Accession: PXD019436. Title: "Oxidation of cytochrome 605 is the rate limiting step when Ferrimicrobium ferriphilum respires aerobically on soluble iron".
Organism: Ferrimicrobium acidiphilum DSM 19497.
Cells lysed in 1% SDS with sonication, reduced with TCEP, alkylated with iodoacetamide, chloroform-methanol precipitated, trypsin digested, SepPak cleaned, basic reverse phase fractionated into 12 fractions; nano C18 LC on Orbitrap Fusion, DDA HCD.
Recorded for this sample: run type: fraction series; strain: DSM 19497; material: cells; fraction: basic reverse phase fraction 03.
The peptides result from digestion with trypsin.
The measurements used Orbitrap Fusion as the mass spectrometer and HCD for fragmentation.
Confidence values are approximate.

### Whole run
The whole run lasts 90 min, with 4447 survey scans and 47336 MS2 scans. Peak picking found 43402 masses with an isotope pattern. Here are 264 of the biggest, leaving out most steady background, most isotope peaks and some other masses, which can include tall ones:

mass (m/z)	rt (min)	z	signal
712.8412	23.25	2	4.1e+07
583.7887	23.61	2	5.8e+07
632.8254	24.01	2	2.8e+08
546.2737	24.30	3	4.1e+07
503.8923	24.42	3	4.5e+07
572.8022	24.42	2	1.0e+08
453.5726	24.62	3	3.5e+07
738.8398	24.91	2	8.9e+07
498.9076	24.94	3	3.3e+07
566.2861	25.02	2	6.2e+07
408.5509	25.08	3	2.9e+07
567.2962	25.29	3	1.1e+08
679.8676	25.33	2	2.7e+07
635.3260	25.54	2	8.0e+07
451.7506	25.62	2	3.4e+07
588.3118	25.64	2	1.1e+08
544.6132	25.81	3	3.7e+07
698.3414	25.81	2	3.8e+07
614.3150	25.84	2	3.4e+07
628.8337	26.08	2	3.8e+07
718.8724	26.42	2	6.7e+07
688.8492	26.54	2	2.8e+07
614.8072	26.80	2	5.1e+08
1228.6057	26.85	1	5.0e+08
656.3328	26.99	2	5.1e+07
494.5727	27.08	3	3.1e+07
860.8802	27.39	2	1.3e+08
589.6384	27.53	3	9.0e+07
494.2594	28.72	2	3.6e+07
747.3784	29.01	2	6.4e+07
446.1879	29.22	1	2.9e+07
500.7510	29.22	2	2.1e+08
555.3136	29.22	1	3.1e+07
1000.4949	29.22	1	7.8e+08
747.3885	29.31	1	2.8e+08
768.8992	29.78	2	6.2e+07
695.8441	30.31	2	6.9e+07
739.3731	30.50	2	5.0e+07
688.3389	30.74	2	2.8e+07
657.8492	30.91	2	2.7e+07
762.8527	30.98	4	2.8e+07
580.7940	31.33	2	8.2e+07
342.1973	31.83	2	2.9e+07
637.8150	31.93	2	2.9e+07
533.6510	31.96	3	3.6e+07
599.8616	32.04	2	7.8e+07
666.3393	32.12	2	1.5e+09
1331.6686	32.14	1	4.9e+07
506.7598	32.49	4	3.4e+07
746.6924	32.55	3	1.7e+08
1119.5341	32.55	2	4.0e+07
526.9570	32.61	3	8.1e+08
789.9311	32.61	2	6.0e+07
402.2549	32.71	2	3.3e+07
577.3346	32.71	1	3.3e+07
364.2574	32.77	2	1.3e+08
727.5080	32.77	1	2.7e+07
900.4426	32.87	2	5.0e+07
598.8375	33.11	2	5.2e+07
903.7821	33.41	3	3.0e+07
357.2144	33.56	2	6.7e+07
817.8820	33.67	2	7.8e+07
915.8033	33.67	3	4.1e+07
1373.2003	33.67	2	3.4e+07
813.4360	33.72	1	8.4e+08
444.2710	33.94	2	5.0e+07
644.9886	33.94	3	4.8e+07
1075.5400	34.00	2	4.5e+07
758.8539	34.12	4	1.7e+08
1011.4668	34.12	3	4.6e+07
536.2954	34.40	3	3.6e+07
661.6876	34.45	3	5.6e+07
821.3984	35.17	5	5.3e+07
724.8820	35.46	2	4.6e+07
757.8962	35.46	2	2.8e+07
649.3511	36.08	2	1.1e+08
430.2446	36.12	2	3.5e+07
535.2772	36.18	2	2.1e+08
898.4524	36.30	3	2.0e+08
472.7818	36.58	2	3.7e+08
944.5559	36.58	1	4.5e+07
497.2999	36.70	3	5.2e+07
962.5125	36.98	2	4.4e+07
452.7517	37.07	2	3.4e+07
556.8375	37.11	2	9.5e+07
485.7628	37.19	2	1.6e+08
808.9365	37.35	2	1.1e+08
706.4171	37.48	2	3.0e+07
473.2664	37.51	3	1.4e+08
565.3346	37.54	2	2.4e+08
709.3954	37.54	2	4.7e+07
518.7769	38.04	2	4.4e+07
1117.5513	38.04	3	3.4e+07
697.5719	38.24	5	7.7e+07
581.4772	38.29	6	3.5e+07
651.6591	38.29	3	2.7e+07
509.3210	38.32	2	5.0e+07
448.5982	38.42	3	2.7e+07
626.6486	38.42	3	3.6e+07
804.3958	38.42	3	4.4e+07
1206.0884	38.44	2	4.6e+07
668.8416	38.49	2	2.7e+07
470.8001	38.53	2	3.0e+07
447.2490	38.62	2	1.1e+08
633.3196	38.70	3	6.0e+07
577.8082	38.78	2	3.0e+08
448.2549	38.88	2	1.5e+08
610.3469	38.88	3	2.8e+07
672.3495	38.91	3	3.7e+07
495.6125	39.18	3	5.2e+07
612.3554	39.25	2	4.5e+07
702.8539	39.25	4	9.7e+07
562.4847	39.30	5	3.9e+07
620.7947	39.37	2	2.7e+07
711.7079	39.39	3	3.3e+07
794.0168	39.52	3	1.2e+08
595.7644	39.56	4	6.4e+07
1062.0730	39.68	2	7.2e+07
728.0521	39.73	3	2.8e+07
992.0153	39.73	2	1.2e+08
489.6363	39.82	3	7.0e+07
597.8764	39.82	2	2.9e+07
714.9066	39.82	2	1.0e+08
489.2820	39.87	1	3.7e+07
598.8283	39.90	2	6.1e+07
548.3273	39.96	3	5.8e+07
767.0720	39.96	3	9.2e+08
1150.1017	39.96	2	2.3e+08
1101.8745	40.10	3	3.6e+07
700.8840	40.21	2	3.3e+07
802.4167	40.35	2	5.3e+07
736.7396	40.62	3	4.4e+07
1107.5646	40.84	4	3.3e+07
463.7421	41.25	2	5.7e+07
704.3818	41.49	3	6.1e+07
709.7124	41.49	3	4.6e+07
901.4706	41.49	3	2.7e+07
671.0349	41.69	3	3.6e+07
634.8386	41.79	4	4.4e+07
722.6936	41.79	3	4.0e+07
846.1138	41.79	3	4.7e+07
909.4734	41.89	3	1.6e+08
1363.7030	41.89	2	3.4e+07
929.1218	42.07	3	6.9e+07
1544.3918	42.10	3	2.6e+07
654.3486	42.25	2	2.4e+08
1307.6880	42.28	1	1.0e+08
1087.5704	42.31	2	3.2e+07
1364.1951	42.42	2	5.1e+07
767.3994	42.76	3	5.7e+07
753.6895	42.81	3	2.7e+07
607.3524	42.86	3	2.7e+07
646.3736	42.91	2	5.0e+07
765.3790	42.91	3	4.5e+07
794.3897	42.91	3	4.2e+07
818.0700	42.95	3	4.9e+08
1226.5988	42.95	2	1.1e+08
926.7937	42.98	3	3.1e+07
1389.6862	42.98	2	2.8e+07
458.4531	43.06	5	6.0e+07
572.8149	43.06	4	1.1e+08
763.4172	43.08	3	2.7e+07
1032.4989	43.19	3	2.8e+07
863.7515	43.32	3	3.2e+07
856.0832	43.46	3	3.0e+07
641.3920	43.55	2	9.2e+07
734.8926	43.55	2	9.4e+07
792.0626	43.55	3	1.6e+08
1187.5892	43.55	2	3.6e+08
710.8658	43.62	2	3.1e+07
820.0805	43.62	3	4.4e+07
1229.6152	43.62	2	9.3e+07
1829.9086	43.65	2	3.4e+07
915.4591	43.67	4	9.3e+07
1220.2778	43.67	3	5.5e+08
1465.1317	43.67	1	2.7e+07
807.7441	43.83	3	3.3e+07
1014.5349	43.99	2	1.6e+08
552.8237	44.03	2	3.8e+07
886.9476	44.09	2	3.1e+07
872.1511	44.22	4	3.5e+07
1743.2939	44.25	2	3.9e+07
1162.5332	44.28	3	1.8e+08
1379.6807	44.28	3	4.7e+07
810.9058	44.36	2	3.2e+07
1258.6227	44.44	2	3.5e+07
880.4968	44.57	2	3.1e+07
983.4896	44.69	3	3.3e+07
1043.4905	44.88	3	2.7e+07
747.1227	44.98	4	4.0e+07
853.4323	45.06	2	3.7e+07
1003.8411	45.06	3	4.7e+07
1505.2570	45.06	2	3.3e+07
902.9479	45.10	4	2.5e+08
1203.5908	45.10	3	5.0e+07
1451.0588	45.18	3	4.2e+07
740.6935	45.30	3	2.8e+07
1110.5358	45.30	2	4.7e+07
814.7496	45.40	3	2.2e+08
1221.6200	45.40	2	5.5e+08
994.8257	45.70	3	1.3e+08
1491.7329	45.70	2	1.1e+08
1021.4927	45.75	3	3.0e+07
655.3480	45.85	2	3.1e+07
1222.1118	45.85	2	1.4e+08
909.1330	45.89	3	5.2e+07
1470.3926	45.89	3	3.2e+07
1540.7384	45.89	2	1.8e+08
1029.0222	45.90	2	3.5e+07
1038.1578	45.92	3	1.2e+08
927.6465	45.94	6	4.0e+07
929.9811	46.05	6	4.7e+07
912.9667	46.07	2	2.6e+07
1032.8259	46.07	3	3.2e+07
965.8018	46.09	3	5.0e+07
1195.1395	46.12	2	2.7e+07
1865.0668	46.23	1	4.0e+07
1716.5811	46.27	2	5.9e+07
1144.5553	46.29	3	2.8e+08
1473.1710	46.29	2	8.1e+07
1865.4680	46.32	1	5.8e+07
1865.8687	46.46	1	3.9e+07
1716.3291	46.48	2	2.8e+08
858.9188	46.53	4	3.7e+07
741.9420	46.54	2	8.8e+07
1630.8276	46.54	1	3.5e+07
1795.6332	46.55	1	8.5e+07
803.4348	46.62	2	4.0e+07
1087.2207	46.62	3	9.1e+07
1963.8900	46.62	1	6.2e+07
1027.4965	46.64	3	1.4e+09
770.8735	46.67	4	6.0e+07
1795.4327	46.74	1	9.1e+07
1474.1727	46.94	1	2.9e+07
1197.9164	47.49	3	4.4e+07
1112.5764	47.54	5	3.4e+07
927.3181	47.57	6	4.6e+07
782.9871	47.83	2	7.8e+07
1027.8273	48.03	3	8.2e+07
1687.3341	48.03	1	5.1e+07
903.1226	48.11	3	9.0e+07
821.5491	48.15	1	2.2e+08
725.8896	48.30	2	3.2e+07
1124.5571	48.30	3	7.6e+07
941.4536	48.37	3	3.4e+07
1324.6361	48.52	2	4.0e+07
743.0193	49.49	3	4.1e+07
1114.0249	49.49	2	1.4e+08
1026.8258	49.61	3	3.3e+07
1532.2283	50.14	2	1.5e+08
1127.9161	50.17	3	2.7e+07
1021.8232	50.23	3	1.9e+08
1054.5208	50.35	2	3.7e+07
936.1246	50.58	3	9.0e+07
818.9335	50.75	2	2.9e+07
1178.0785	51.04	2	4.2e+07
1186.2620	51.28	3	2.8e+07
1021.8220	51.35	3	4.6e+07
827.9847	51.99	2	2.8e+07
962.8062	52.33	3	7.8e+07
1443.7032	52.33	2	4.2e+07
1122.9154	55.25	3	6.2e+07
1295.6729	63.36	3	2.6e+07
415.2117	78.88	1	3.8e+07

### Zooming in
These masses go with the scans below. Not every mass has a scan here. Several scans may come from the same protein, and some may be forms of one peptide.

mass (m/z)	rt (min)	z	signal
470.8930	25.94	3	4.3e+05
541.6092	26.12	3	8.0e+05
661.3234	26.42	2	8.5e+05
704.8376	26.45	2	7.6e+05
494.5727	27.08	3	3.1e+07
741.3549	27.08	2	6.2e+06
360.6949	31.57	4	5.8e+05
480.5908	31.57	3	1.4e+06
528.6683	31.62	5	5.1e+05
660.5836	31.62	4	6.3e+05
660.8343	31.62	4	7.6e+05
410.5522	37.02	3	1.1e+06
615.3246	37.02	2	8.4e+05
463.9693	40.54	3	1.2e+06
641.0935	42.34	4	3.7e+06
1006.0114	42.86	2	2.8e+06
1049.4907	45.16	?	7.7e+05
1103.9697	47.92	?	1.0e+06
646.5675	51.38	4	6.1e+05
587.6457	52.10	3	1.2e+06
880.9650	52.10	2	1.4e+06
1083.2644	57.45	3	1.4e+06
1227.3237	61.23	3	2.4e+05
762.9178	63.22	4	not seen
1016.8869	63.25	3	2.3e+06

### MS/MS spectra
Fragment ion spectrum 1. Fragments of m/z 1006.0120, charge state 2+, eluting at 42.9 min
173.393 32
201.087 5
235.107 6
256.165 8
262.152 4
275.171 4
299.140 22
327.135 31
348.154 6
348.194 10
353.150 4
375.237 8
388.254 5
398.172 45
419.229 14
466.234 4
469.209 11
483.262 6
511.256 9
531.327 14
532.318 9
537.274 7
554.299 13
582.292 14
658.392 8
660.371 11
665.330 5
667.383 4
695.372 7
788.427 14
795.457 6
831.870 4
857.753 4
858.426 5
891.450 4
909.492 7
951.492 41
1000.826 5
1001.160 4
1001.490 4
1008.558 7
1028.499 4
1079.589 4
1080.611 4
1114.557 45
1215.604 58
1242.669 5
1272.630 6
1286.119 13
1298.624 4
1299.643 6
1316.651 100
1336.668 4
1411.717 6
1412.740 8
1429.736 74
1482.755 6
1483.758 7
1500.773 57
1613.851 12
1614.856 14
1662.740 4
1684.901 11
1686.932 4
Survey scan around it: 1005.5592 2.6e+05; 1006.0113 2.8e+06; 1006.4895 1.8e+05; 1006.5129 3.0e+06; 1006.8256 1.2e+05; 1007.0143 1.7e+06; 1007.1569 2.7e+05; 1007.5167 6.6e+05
Fragment assignments: 262.152 (y_2), 375.237 (y_3), 531.327 (y_5), 660.371 (y_6), 788.427 (y_7), 951.492 (y_8), 1114.557 (y_9), 1215.604 (y_10), 1316.651 (y_11), 1429.736 (y_12), 1500.773 (y_13), 1613.851 (y_14), 1684.901 (y_15), 327.135 (b_2), 398.172 (b_3), 511.256 (b_4), 582.292 (b_5), 695.372 (b_6), 1411.717 (y_12-18), 1482.755 (y_13-18), 1483.758 (y_13-17), 299.140 (a_2), 483.262 (a_4), 554.299 (a_5), 667.383 (a_6), 235.107 (internal YA), 256.165 (internal ALA), 348.194 (internal YAL), 419.229 (internal YALA), 1614.856 (y_14 M+1)
Top hit: YYALALTTYYQQ[+0.9840]GVLSR
Estimated confidence: good, 95%
Alternative assignments: none
Source protein: DUF8094 domain-containing protein (FEAC_28360, A0A0D8FQL1)

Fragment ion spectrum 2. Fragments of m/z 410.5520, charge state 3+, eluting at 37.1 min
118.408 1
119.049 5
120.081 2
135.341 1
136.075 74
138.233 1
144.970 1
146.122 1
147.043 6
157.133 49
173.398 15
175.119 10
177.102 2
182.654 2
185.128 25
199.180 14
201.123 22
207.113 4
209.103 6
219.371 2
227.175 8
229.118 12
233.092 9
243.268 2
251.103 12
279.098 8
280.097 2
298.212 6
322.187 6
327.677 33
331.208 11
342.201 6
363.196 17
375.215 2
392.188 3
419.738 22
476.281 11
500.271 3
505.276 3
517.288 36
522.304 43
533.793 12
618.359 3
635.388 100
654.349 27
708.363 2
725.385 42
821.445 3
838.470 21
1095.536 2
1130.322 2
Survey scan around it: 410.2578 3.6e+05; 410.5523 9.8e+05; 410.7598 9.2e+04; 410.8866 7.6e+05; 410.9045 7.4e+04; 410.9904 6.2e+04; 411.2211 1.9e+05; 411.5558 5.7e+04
Fragment assignments: 175.119 (y_1), 331.208 (y_3), 517.288 (y_4), 654.349 (y_5), 327.677 (y_5^2+), 725.385 (y_6), 363.196 (y_6^2+), 838.470 (y_7), 419.738 (y_7^2+), 476.281 (y_8^2+), 533.793 (y_9^2+), 279.098 (b_2), 708.363 (y_6-17), 821.445 (y_7-17), 251.103 (a_2), 157.133 (internal LA-28), 185.128 (internal LA), 199.180 (internal IL-28), 201.123 (internal DI-28), 209.103 (internal AH), 227.175 (internal IL), 229.118 (internal DI), 298.212 (internal ILA), 322.187 (internal LAH), 342.201 (internal DIL), 136.075 (immonium Y)
Top hit: YDILAHWGVR
Estimated confidence: firm, 99%
Alternative assignments: none
Source protein: DNA translocase SpoIIIE (spoIIIE, A0A0D8FYH9)

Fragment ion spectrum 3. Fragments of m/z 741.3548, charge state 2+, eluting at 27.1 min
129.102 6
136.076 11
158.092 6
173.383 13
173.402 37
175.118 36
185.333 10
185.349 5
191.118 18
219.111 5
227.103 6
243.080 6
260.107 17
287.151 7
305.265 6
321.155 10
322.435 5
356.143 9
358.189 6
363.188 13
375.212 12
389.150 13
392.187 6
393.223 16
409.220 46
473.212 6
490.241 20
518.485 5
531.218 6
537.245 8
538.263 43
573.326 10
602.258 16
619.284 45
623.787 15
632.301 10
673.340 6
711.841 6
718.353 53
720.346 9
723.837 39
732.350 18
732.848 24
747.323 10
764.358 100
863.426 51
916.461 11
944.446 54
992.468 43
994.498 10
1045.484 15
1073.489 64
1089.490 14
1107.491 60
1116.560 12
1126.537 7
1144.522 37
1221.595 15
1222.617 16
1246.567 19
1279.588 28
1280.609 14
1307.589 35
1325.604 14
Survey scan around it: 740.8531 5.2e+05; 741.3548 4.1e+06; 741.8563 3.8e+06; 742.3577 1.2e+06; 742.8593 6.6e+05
Fragment assignments: 175.118 (y_1), 409.220 (y_3), 538.263 (y_4), 764.358 (y_6), 863.426 (y_7), 992.468 (y_8), 1107.491 (y_9), 632.301 (y_10^2+), 219.111 (b_2), 375.212 (b_3), 490.241 (b_4), 619.284 (b_5), 718.353 (b_6), 944.446 (b_8), 1073.489 (b_9), 537.245 (b_9^2+), 1144.522 (b_10), 1307.589 (b_11), 158.092 (y_1-17), 321.155 (y_2-17), 392.187 (y_3-17), 747.323 (y_6-17), 1089.490 (y_9-18), 1246.567 (y_10-17), 623.787 (y_10-17^2+), 358.189 (b_3-17), 473.212 (b_4-17), 602.258 (b_5-17), 191.118 (a_2), 1279.588 (a_11), 732.350 (parent-18^2+), 732.848 (parent-17^2+), 227.103 (internal PE), 356.143 (internal PEE), 136.076 (immonium Y)
Top hit: AFRDEVPEEAYR
Estimated confidence: firm, 99%
Alternative assignments: none
Source protein: Pyruvate dehydrogenase E1 component subunit beta (pdhB, A0A0D8FUC0)

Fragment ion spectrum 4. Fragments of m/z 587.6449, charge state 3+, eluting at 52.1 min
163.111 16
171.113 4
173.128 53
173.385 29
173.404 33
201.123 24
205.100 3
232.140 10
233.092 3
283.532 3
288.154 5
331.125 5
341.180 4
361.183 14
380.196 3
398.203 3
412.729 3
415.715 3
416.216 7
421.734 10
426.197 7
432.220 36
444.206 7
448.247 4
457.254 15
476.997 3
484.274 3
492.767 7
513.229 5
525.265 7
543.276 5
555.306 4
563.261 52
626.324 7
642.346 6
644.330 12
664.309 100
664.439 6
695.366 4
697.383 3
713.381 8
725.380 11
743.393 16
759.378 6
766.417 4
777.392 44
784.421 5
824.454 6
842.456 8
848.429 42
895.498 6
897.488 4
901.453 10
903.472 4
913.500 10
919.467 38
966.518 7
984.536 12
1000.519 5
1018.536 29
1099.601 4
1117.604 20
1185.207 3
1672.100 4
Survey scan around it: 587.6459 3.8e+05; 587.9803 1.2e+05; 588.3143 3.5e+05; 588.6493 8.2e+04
Fragment assignments: 232.140 (y_2), 361.183 (y_3), 432.220 (y_4), 563.261 (y_5), 664.309 (y_6), 777.392 (y_7), 848.429 (y_8), 919.467 (y_9), 1018.536 (y_10), 1117.604 (y_11), 201.123 (b_2), 288.154 (b_3), 644.330 (b_7), 743.393 (b_8), 842.456 (b_9), 913.500 (b_10), 984.536 (b_11), 759.378 (y_7-18), 380.196 (y_7-18^2+), 415.715 (y_8-18^2+), 901.453 (y_9-18), 1000.519 (y_10-18), 1099.601 (y_11-18), 341.180 (b_4-18), 513.229 (b_6-18), 725.380 (b_8-18), 824.454 (b_9-18), 966.518 (b_11-18), 173.128 (a_2), 171.113 (internal GI), 331.125 (internal SADG)
Top hit: SLSADGIVVAALTMAEGR
Estimated confidence: firm, 98%
Alternative assignments: none
Source protein: Ribonuclease J 1 (rnjA, A0A0D8FVU2)

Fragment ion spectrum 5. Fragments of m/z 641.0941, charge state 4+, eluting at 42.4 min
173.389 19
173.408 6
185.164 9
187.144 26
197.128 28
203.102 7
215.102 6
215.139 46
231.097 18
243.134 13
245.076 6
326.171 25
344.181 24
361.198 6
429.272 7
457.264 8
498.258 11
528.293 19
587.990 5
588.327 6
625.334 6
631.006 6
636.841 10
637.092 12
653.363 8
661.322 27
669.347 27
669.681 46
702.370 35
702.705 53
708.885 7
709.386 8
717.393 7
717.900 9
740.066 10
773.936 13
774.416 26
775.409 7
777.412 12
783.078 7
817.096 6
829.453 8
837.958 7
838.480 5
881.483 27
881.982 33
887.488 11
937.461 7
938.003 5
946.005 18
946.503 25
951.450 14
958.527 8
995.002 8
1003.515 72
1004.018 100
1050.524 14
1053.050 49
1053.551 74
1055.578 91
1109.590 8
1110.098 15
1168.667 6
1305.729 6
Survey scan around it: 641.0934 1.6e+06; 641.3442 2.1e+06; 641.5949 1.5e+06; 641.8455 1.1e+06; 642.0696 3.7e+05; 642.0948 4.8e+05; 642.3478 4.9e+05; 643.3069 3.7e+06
Fragment assignments: 361.198 (y_2), 498.258 (y_3), 661.322 (y_4), 887.488 (y_6), 958.527 (y_7), 1055.578 (y_8), 528.293 (y_8^2+), 1168.667 (y_9), 1305.729 (y_10), 653.363 (y_10^2+), 717.393 (y_11^2+), 773.936 (y_12^2+), 837.958 (y_13^2+), 881.483 (y_14^2+), 587.990 (y_14^3+), 946.005 (y_15^2+), 631.006 (y_15^3+), 1003.515 (y_16^2+), 669.347 (y_16^3+), 1053.050 (y_17^2+), 702.370 (y_17^3+), 1109.590 (y_18^2+), 740.066 (y_18^3+), 783.078 (y_19^3+), 215.139 (b_2), 344.181 (b_3), 457.264 (b_4), 708.885 (y_11-17^2+), 829.453 (y_13-17^2+), 995.002 (y_16-17^2+), 197.128 (b_2-18), 326.171 (b_3-18), 187.144 (a_2), 429.272 (a_4), 636.841 (parent-17^4+), 203.102 (internal TE-28), 215.102 (internal VD), 231.097 (internal TE), 243.134 (internal EI), 245.076 (internal DE), 588.327 (y_14^3+ M+1), 637.092 (parent-17^4+ M+1), 669.681 (y_16^3+ M+1), 702.705 (y_17^3+ M+1), 709.386 (y_11-17^2+ M+1), 717.900 (y_11^2+ M+1), 881.982 (y_14^2+ M+1), 946.503 (y_15^2+ M+1), 1004.018 (y_16^2+ M+1), 1053.551 (y_17^2+ M+1), 1110.098 (y_18^2+ M+1)
Top hit: LTEIVDESQIQHIPAILYHWR
Estimated confidence: firm, 99%
Alternative assignments: none
Source protein: Hyaluronan synthase (hyaD2, A0A0D8FWF3)

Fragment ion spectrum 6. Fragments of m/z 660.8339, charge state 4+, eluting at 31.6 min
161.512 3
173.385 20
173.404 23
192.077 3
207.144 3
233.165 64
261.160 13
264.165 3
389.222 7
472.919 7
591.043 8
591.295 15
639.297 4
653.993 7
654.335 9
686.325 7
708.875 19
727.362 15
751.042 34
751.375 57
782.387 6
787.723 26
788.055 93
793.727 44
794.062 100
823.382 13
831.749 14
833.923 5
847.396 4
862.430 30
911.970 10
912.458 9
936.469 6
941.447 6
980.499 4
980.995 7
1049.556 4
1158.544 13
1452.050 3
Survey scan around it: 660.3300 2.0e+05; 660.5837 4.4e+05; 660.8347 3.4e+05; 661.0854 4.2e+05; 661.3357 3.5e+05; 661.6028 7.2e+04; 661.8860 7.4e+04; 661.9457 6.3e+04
Fragment assignments: 686.325 (y_6), 823.382 (y_7), 936.469 (y_8), 1049.556 (y_9), 708.875 (y_13^2+), 472.919 (y_13^3+), 833.923 (y_15^2+), 862.430 (y_16^2+), 911.970 (y_17^2+), 980.499 (y_18^2+), 653.993 (y_18^3+), 727.362 (y_20^3+), 751.042 (y_21^3+), 793.727 (y_22^3+), 261.160 (b_2), 389.222 (b_3), 233.165 (a_2), 751.375 (y_21^3+ M+1), 794.062 (y_22^3+ M+1), 980.995 (y_18^2+ M+1)
Top hit: FIQAGYHVGYSPAAQLIHHESASR selected as M+1
Estimated confidence: firm, 99%
Alternative assignments: none
Source protein: Hyaluronan synthase (hyaD2, A0A0D8FWF3)

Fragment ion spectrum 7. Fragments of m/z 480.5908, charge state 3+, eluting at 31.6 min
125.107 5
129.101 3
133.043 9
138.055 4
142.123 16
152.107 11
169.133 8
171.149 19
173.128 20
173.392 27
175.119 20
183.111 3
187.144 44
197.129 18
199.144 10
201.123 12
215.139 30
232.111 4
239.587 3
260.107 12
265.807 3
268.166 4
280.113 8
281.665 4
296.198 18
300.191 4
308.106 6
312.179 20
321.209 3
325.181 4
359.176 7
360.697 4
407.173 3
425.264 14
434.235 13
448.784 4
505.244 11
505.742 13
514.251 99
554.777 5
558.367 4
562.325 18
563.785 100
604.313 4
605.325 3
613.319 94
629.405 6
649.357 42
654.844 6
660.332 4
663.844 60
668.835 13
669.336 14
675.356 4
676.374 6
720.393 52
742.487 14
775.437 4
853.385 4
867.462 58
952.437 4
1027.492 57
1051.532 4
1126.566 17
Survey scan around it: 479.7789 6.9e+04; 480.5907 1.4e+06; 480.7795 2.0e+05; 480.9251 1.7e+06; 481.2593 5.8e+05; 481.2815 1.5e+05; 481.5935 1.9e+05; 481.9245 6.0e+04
Fragment assignments: 175.119 (y_1), 312.179 (y_2), 425.264 (y_3), 562.325 (y_4), 281.665 (y_4^2+), 649.357 (y_5), 325.181 (y_5^2+), 720.393 (y_6), 360.697 (y_6^2+), 867.462 (y_7), 434.235 (y_7^2+), 1027.492 (y_8), 514.251 (y_8^2+), 1126.566 (y_9), 563.785 (y_9^2+), 613.319 (y_10^2+), 663.844 (y_11^2+), 215.139 (b_2), 505.244 (y_8-18^2+), 505.742 (y_8-17^2+), 554.777 (y_9-18^2+), 604.313 (y_10-18^2+), 654.844 (y_11-18^2+), 197.129 (b_2-18), 296.198 (b_3-18), 187.144 (a_2), 171.149 (internal VV-28), 173.128 (internal TV-28), 199.144 (internal VV), 201.123 (internal TV), 232.111 (internal VC[+57.0215]-28), 260.107 (internal VC[+57.0215]), 280.113 (internal C[+57.0215]F-28), 300.191 (internal TVV), 308.106 (internal C[+57.0215]F), 359.176 (internal VVC[+57.0215]), 407.173 (internal VC[+57.0215]F), 133.043 (immonium C(cam))
Top hit: LTVVC[+57.0215]FASHLHR
Estimated confidence: firm, 99%
Alternative assignments: none
Source protein: Ribonuclease J 1 (rnjA, A0A0D8FVU2)

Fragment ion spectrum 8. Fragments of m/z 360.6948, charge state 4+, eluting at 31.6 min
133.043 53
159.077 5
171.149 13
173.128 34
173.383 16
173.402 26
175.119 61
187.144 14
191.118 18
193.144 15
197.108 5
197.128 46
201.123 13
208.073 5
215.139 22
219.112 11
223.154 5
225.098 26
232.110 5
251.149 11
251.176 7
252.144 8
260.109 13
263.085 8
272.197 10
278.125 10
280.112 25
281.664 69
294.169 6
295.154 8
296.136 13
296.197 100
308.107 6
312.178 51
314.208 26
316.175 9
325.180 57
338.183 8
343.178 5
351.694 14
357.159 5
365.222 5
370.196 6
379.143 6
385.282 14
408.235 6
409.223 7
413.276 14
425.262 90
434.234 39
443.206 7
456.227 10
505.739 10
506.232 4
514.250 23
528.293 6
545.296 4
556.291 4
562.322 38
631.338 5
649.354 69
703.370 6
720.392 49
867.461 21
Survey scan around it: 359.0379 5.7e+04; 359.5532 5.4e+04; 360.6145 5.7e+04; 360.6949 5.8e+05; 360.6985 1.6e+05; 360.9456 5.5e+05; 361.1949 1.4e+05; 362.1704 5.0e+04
Same neutral mass as scan 7, at another charge and at about the same time. Recurring here: that scan's y_4, y_4^2+, y_5, y_5^2+, y_6, y_7, y_7^2+ and y_8^2+.
Fragment assignments: 175.119 (y_1), 312.178 (y_2), 425.262 (y_3), 562.322 (y_4), 281.664 (y_4^2+), 649.354 (y_5), 325.180 (y_5^2+), 720.392 (y_6), 867.461 (y_7), 434.234 (y_7^2+), 514.250 (y_8^2+), 215.139 (b_2), 314.208 (b_3), 413.276 (b_4), 294.169 (y_2-18), 295.154 (y_2-17), 408.235 (y_3-17), 545.296 (y_4-17), 631.338 (y_5-18), 316.175 (y_5-18^2+), 703.370 (y_6-17), 351.694 (y_6-18^2+), 505.739 (y_8-17^2+), 197.128 (b_2-18), 296.197 (b_3-18), 187.144 (a_2), 385.282 (a_4), 159.077 (internal AS), 173.128 (internal TV-28), 191.118 (internal FA-28), 201.123 (internal TV), 219.112 (internal FA), 223.154 (internal HL-28), 225.098 (internal SH), 251.149 (internal HL), 278.125 (internal ASH-18), 280.112 (internal C[+57.0215]F-28), 296.136 (internal ASH), 308.107 (internal C[+57.0215]F), 338.183 (internal SHL), 379.143 (internal C[+57.0215]FA), 443.206 (internal FASH), 133.043 (immonium C(cam))
Top hit: LTVVC[+57.0215]FASHLHR
Estimated confidence: firm, 99%
Alternative assignments: none
Source protein: Ribonuclease J 1 (rnjA, A0A0D8FVU2)

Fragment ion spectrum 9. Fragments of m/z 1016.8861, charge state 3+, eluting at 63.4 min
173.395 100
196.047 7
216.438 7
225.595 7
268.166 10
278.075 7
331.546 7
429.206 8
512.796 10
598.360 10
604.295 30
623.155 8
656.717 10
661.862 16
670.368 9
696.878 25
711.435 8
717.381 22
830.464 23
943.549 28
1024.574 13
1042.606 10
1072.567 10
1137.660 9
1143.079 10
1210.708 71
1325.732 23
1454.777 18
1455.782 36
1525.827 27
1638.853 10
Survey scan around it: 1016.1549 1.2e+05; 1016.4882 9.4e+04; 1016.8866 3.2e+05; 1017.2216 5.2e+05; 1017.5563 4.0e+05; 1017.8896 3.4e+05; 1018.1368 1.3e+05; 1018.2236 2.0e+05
Fragment assignments: 604.295 (y_6), 717.381 (y_7), 830.464 (y_8), 943.549 (y_9), 1042.606 (y_10), 1210.708 (y_12), 1325.732 (y_13), 1454.777 (y_14), 1525.827 (y_15), 598.360 (b_6), 711.435 (b_7), 1024.574 (b_10), 1137.660 (b_11), 268.166 (internal PAV)
Top hit: LTIAQALNQALDSALAEDPAVIILGEDVGK
Estimated confidence: good, 90%
Alternative assignments: none
Source protein: Pyruvate dehydrogenase E1 component subunit beta (pdhB, A0A0D8FUC0)

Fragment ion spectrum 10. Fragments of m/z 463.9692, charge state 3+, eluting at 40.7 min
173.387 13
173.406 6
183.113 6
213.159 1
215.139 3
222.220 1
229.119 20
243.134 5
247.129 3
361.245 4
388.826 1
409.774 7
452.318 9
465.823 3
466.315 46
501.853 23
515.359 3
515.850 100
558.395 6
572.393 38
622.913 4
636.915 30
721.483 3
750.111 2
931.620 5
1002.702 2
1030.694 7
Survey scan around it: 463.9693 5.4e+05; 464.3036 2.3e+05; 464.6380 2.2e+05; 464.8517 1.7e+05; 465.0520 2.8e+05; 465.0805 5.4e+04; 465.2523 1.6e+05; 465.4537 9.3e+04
Fragment assignments: 247.129 (y_2), 721.483 (b_6), 361.245 (b_6^2+), 409.774 (b_7^2+), 931.620 (b_8), 466.315 (b_8^2+), 1030.694 (b_9), 515.850 (b_9^2+), 572.393 (b_10^2+), 636.915 (b_11^2+), 229.119 (y_2-18), 1002.702 (a_9), 213.159 (internal LV), 215.139 (internal IE-28), 243.134 (internal IE)
Top hit: RRPLVVPLVIEV
Estimated confidence: firm, 99%
Alternative assignments: none
Source protein: Ribonuclease J 1 (rnjA, A0A0D8FVU2)

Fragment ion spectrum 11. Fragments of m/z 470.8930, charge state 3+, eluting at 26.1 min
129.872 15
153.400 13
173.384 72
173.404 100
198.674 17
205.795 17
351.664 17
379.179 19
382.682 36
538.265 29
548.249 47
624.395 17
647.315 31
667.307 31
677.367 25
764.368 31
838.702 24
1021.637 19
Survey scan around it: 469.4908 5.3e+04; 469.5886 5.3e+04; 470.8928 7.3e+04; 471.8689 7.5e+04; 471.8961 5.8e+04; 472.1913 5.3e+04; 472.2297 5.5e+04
Compared with scan 3, this peptide measures about 71.04 Da lighter. Shared peaks include that scan's y_4 and y_6. Moved by the same mass: scan 3's b_5 to 548.249 (b_4 here), b_6 to 647.315 (b_5 here).
Fragment assignments: 538.265 (y_4), 667.307 (y_5), 764.368 (y_6), 382.682 (y_6^2+), 548.249 (b_4), 647.315 (b_5)
Top hit: FRDEVPEEAYR
Estimated confidence: good, 90%
Alternative assignments: none
Source protein: Pyruvate dehydrogenase E1 component subunit beta (pdhB, A0A0D8FUC0)

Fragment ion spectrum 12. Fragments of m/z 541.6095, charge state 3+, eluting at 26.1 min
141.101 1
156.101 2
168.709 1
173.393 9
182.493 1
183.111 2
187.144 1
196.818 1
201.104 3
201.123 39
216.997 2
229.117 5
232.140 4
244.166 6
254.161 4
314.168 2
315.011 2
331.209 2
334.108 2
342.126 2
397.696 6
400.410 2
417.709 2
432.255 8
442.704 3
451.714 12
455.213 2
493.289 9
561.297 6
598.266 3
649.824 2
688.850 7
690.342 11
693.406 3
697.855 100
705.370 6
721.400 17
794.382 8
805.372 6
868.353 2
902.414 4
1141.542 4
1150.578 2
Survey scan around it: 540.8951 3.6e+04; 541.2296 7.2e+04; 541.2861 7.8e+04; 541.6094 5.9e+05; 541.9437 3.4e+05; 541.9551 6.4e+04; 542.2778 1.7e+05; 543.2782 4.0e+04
Fragment assignments: 232.140 (y_2), 331.209 (y_3), 432.255 (y_4), 561.297 (y_5), 690.342 (y_6), 805.372 (y_7), 902.414 (y_8), 451.714 (y_8^2+), 1141.542 (y_11), 697.855 (y_13^2+), 229.117 (b_2), 721.400 (b_7), 442.704 (y_8-18^2+), 688.850 (y_13-18^2+), 201.123 (a_2), 693.406 (a_7), 254.161 (internal PR), 493.289 (internal PRPAA)
Top hit: DIPRPAAPDEETVGR
Estimated confidence: firm, 99%
Alternative assignments: none
Source protein: Histidinol dehydrogenase (hisD, A0A0D8FRQ7)

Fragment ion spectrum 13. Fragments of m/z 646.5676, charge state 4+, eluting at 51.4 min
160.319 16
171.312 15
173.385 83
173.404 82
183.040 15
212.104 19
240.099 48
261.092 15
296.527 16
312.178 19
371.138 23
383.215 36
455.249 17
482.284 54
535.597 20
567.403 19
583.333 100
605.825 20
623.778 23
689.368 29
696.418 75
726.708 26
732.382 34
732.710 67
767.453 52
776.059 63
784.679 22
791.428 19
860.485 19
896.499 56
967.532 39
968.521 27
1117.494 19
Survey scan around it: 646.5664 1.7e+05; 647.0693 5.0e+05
Fragment assignments: 312.178 (y_2), 383.215 (y_3), 482.284 (y_4), 583.333 (y_5), 696.418 (y_6), 767.453 (y_7), 896.499 (y_8), 967.532 (y_9), 791.428 (y_15^2+), 689.368 (y_19^3+), 732.382 (y_20^3+), 776.059 (y_21^3+), 240.099 (b_2-18), 371.138 (b_3-18), 261.092 (internal ME), 732.710 (y_20^3+ M+1)
Top hit: EQMEEAFHSLATELAQ[+0.9840]ALTVAHR
Estimated confidence: firm, 99%
Alternative assignments: none
Source protein: Histidinol dehydrogenase (hisD, A0A0D8FRQ7)

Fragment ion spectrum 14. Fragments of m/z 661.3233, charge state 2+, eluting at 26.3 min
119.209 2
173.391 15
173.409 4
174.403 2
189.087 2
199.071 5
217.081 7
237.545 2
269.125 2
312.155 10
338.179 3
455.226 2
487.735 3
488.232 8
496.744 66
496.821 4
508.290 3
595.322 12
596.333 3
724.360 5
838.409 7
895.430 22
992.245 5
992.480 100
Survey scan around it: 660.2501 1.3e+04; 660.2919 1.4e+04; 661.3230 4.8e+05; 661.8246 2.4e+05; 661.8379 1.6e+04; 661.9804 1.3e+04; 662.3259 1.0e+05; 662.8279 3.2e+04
Fragment assignments: 338.179 (y_2), 508.290 (y_4), 595.322 (y_5), 724.360 (y_6), 838.409 (y_7), 895.430 (y_8), 992.480 (y_9), 496.744 (y_9^2+), 217.081 (b_2), 487.735 (y_9-18^2+), 488.232 (y_9-17^2+), 199.071 (b_2-18), 312.155 (b_3-18), 189.087 (a_2), 269.125 (internal PGN)
Top hit: DTIPGNESAVYR
Estimated confidence: firm, 99%
Alternative assignments: none
Source protein: Ribonuclease J 1 (rnjA, A0A0D8FVU2)

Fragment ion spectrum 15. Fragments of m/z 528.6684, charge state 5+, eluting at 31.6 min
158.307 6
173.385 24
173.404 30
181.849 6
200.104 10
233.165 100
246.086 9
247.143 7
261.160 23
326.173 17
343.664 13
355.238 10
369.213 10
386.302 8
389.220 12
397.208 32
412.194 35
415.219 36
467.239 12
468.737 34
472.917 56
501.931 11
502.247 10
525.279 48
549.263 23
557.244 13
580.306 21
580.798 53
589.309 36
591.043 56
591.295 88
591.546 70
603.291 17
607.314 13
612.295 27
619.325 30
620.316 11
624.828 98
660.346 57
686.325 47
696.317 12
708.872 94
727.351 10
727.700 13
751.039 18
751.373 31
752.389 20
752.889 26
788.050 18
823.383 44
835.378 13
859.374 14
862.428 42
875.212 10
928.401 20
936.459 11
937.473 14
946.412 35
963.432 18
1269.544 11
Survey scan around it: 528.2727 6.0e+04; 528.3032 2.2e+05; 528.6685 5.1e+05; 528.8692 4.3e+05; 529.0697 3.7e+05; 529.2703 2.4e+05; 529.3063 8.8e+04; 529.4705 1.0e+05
Fragment assignments: 549.263 (y_5), 686.325 (y_6), 343.664 (y_6^2+), 823.383 (y_7), 412.194 (y_7^2+), 936.459 (y_8), 468.737 (y_8^2+), 525.279 (y_9^2+), 589.309 (y_10^2+), 624.828 (y_11^2+), 660.346 (y_12^2+), 708.872 (y_13^2+), 472.917 (y_13^3+), 752.389 (y_14^2+), 501.931 (y_14^3+), 862.428 (y_16^2+), 751.039 (y_21^3+), 261.160 (b_2), 389.220 (b_3), 612.295 (b_11^2+), 580.306 (y_10-18^2+), 580.798 (y_10-17^2+), 603.291 (b_11-18^2+), 233.165 (a_2), 200.104 (internal QA), 751.373 (y_21^3+ M+1), 752.889 (y_14^2+ M+1)
Top hit: FIQAGYHVGYSPAAQLIHHESASR
Estimated confidence: firm, 99%
Alternative assignments: none
Source protein: Hyaluronan synthase (hyaD2, A0A0D8FWF3)

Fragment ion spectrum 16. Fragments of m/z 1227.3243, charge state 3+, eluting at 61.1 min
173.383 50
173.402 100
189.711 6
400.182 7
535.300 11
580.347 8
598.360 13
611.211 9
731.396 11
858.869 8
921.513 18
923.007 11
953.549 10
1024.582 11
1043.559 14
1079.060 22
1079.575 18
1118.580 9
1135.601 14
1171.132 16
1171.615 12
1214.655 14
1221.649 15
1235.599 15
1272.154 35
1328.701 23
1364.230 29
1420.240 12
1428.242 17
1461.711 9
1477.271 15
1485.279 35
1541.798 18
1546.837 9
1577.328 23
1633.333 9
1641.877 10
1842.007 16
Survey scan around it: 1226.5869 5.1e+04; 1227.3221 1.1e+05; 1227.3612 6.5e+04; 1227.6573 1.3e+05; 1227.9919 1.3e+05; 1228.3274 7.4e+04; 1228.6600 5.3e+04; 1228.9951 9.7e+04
Against scan 9, this peptide measures about 631.31 Da heavier. Recurring here: that scan's b_6 and b_10. Moved by the same mass: scan 9's y_6 to 1235.599 (y_12 here), y_12 to 1842.007 (y_18 here).
Fragment assignments: 535.300 (y_5), 1235.599 (y_12), 731.396 (y_14^2+), 1842.007 (y_18), 921.513 (y_18^2+), 1043.559 (y_20^2+), 1079.060 (y_21^2+), 1135.601 (y_22^2+), 1171.132 (y_23^2+), 1214.655 (y_24^2+), 1272.154 (y_25^2+), 1328.701 (y_26^2+), 1364.230 (y_27^2+), 1428.242 (y_28^2+), 1485.279 (y_29^2+), 1541.798 (y_30^2+), 1577.328 (y_31^2+), 598.360 (b_6), 953.549 (b_9), 1024.582 (b_10), 580.347 (b_6-18), 1221.649 (parent-17^3+)
Top hit: LTIAQALNQALDSALAEDPAVIILGEDVGKDGGVFR
Estimated confidence: good, 90%
Alternative assignments: none
Source protein: Pyruvate dehydrogenase E1 component subunit beta (pdhB, A0A0D8FUC0)

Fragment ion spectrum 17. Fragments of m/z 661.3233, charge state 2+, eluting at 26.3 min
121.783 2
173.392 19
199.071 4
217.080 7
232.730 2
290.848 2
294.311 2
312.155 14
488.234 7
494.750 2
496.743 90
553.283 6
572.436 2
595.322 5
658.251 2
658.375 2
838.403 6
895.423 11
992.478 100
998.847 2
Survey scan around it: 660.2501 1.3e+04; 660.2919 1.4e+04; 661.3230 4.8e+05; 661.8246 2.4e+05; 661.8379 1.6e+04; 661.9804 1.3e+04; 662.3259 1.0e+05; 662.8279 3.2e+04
The same precursor as scan 14 and at about the same time. Shared peaks include that scan's b_2, y_5, y_7, y_8, y_9 and y_9^2+.
Fragment assignments: 595.322 (y_5), 838.403 (y_7), 895.423 (y_8), 992.478 (y_9), 496.743 (y_9^2+), 553.283 (y_10^2+), 217.080 (b_2), 488.234 (y_9-17^2+), 199.071 (b_2-18), 312.155 (b_3-18)
Top hit: DTIPGNESAVYR
Estimated confidence: good, 90%
Alternative assignments: none
Source protein: Ribonuclease J 1 (rnjA, A0A0D8FVU2)

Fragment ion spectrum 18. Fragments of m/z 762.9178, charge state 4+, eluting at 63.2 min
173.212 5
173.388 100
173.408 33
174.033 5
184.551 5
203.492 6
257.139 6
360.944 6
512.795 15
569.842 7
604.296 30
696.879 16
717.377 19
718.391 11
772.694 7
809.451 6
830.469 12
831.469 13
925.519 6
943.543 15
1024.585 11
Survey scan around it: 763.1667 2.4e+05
Same neutral mass as scan 9, at another charge and at about the same time. The peaks in common include scan 9's b_10, y_6, y_7, y_8 and y_9.
Fragment assignments: 604.296 (y_6), 717.377 (y_7), 830.469 (y_8), 943.543 (y_9), 1024.585 (b_10), 925.519 (y_9-18), 512.795 (y_10-18^2+), 831.469 (y_8 M+1)
Top hit: LTIAQALNQALDSALAEDPAVIILGEDVGK
Estimated confidence: tentative, 60%
Alternative assignments: none
Source protein: Pyruvate dehydrogenase E1 component subunit beta (pdhB, A0A0D8FUC0), if the peptide is right

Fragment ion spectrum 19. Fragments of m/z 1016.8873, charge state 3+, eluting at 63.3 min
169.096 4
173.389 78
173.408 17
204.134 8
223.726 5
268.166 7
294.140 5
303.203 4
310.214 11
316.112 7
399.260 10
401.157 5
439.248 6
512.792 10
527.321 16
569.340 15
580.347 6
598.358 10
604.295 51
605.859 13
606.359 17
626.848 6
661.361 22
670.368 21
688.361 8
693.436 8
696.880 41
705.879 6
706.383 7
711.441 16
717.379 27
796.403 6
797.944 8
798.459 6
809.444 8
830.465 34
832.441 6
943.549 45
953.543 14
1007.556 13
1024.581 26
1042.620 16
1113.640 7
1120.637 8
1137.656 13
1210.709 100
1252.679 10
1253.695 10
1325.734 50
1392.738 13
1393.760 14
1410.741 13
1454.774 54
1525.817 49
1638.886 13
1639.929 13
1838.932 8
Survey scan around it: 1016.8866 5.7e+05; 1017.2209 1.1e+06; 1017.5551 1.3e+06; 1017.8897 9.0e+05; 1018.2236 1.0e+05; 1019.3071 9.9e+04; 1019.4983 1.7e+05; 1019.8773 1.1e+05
Same precursor as scan 9 and at about the same time. Shared peaks include that scan's y_7, y_8, y_9, y_10, y_12, y_13, y_14 and y_15.
Fragment assignments: 204.134 (y_2), 303.203 (y_3), 604.295 (y_6), 717.379 (y_7), 830.465 (y_8), 943.549 (y_9), 1042.620 (y_10), 1113.640 (y_11), 1210.709 (y_12), 605.859 (y_12^2+), 1325.734 (y_13), 1454.774 (y_14), 1525.817 (y_15), 1638.886 (y_16), 399.260 (b_4), 527.321 (b_5), 598.358 (b_6), 711.441 (b_7), 953.543 (b_9), 1024.581 (b_10), 1137.656 (b_11), 1252.679 (b_12), 1838.932 (b_18), 294.140 (y_6-17^2+), 310.214 (b_3-18), 580.347 (b_6-18), 693.436 (b_7-18), 1007.556 (b_10-17), 1120.637 (b_11-17), 1392.738 (b_14-18), 169.096 (internal PA), 268.166 (internal PAV), 316.112 (internal AED), 606.359 (y_12^2+ M+1)
Top hit: LTIAQALNQALDSALAEDPAVIILGEDVGK
Estimated confidence: firm, 99%
Alternative assignments: none
Source protein: Pyruvate dehydrogenase E1 component subunit beta (pdhB, A0A0D8FUC0)

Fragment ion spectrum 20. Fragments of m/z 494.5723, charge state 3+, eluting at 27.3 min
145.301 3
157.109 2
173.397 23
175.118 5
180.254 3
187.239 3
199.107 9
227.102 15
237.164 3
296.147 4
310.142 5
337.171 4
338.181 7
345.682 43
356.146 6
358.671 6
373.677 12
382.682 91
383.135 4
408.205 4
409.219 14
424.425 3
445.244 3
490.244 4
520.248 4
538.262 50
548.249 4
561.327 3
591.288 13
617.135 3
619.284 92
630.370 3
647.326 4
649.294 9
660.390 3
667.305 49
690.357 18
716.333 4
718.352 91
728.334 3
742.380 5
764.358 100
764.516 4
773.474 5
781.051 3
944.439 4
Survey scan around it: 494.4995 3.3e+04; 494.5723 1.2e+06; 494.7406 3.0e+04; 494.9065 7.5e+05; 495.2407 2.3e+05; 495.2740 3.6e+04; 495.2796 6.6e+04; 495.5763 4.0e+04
Same neutral mass as scan 3, in a different charge state and at about the same time. Shared peaks include scan 3's b_4, b_5, b_6, b_8, y_1, y_3, y_4 and y_6.
Fragment assignments: 175.118 (y_1), 338.181 (y_2), 409.219 (y_3), 538.262 (y_4), 667.305 (y_5), 764.358 (y_6), 382.682 (y_6^2+), 490.244 (b_4), 619.284 (b_5), 310.142 (b_5^2+), 718.352 (b_6), 408.205 (b_7^2+), 944.439 (b_8), 157.109 (y_1-18), 520.248 (y_4-18), 649.294 (y_5-18), 373.677 (y_6-18^2+), 591.288 (a_5), 690.357 (a_6), 199.107 (internal PE-28), 227.102 (internal PE), 356.146 (internal PEE), 548.249 (internal FRDE)
Top hit: AFRDEVPEEAYR
Estimated confidence: firm, 99%
Alternative assignments: none
Source protein: Pyruvate dehydrogenase E1 component subunit beta (pdhB, A0A0D8FUC0)

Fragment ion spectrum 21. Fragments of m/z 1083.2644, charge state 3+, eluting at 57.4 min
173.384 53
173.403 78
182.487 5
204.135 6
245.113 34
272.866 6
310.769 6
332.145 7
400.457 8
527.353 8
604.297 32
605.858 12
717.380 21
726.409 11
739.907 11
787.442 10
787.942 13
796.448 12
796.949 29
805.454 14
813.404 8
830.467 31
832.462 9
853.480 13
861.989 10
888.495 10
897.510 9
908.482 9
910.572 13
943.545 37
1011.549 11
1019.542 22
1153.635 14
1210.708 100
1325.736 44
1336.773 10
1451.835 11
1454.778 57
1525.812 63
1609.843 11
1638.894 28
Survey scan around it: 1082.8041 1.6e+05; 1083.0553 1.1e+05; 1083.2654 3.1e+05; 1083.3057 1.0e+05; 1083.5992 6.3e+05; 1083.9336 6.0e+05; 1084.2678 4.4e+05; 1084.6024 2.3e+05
Compared with scan 19, the neutral mass is about 199.13 Da heavier. Shared peaks include scan 19's y_8, y_9, y_12, y_12^2+, y_13, y_14, y_15 and y_16. Shifted by that mass: scan 19's b_7 to 910.572 (b_9 here), b_12 to 1451.835 (b_14 here).
Fragment assignments: 204.135 (y_2), 604.297 (y_6), 717.380 (y_7), 830.467 (y_8), 943.545 (y_9), 1210.708 (y_12), 605.858 (y_12^2+), 1325.736 (y_13), 1454.778 (y_14), 1525.812 (y_15), 1638.894 (y_16), 527.353 (b_5), 910.572 (b_9), 1451.835 (b_14), 726.409 (b_14^2+), 805.454 (b_16^2+), 861.989 (b_17^2+), 897.510 (b_18^2+), 1019.542 (b_20^2+), 796.448 (b_16-18^2+), 796.949 (b_16-17^2+), 853.480 (b_17-17^2+), 888.495 (b_18-18^2+)
Top hit: AKLTIAQALNQALDSALAEDPAVIILGEDVGK
Estimated confidence: good, 90%
Alternative assignments: none
Source protein: Pyruvate dehydrogenase E1 component subunit beta (pdhB, A0A0D8FUC0)

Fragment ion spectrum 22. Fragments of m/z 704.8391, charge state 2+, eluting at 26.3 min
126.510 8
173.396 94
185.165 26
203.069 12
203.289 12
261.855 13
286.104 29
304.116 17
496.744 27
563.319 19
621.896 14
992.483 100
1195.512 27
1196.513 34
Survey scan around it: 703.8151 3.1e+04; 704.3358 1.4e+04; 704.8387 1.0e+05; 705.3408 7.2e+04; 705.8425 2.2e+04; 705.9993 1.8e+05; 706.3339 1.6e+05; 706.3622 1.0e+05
Compared with scan 14, the neutral mass is about 87.03 Da heavier. Recurring here: that scan's y_9 and y_9^2+. Shifted by that mass: scan 14's b_2 to 304.116 (b_3 here).
Fragment assignments: 992.483 (y_9), 496.744 (y_9^2+), 203.069 (b_2), 304.116 (b_3), 286.104 (b_3-18)
Top hit: SDTIPGNESAVYR
Estimated confidence: good, 90%
Alternative assignments: none
Source protein: Ribonuclease J 1 (rnjA, A0A0D8FVU2)

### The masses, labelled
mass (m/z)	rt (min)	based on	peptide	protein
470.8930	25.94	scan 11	FRDEVPEEAYR	pdhB
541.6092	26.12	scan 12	DIPRPAAPDEETVGR	hisD
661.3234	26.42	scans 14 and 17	DTIPGNESAVYR	rnjA
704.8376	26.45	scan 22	SDTIPGNESAVYR	rnjA
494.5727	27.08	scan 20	AFRDEVPEEAYR	pdhB
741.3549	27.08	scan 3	AFRDEVPEEAYR	pdhB
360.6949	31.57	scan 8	LTVVC[+57.0215]FASHLHR	rnjA
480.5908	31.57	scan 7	LTVVC[+57.0215]FASHLHR	rnjA
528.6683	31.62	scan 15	FIQAGYHVGYSPAAQLIHHESASR	hyaD2
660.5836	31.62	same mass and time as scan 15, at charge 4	FIQAGYHVGYSPAAQLIHHESASR	hyaD2
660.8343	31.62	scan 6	FIQAGYHVGYSPAAQLIHHESASR selected as M+1	hyaD2
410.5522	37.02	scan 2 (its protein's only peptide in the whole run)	YDILAHWGVR	spoIIIE (rests on one peptide)
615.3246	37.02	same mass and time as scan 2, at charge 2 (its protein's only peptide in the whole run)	YDILAHWGVR	spoIIIE (rests on one peptide)
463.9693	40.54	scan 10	RRPLVVPLVIEV	rnjA
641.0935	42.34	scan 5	LTEIVDESQIQHIPAILYHWR	hyaD2
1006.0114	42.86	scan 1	YYALALTTYYQQ[+0.9840]GVLSR	DUF8094 domain-containing protein (A0A0D8FQL1)
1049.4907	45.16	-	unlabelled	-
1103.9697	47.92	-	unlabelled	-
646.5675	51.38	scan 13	EQMEEAFHSLATELAQ[+0.9840]ALTVAHR	hisD
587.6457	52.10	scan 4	SLSADGIVVAALTMAEGR	rnjA
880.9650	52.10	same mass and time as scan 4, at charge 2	SLSADGIVVAALTMAEGR	rnjA
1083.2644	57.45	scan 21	AKLTIAQALNQALDSALAEDPAVIILGEDVGK	pdhB
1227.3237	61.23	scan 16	LTIAQALNQALDSALAEDPAVIILGEDVGKDGGVFR	pdhB
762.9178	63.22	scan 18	LTIAQALNQALDSALAEDPAVIILGEDVGK (uncertain)	pdhB, if the peptide is right
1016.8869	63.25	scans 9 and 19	LTIAQALNQALDSALAEDPAVIILGEDVGK	pdhB

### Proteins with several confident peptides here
- Scans 3, 9, 11, 16, 19, 20 and 21: 5 peptides of Pyruvate dehydrogenase E1 component subunit beta (pdhB, A0A0D8FUC0). These scans cover residues 2-39 and 179-190 of its 326 residues. Scan 18 may belong here too.
- Scans 4, 7, 8, 10, 14, 17 and 22: 5 peptides of Ribonuclease J 1 (rnjA, A0A0D8FVU2). These scans cover residues 229-240, 335-347, 463-480 and 544-555 of its 555 residues.
- Scans 5, 6 and 15: 2 peptides of Hyaluronan synthase (hyaD2, A0A0D8FWF3). These scans cover residues 340-360 and 616-639 of its 831 residues.
- Scans 12 and 13: 2 peptides of Histidinol dehydrogenase (hisD, A0A0D8FRQ7). These scans cover residues 29-43 and 79-101 of its 439 residues.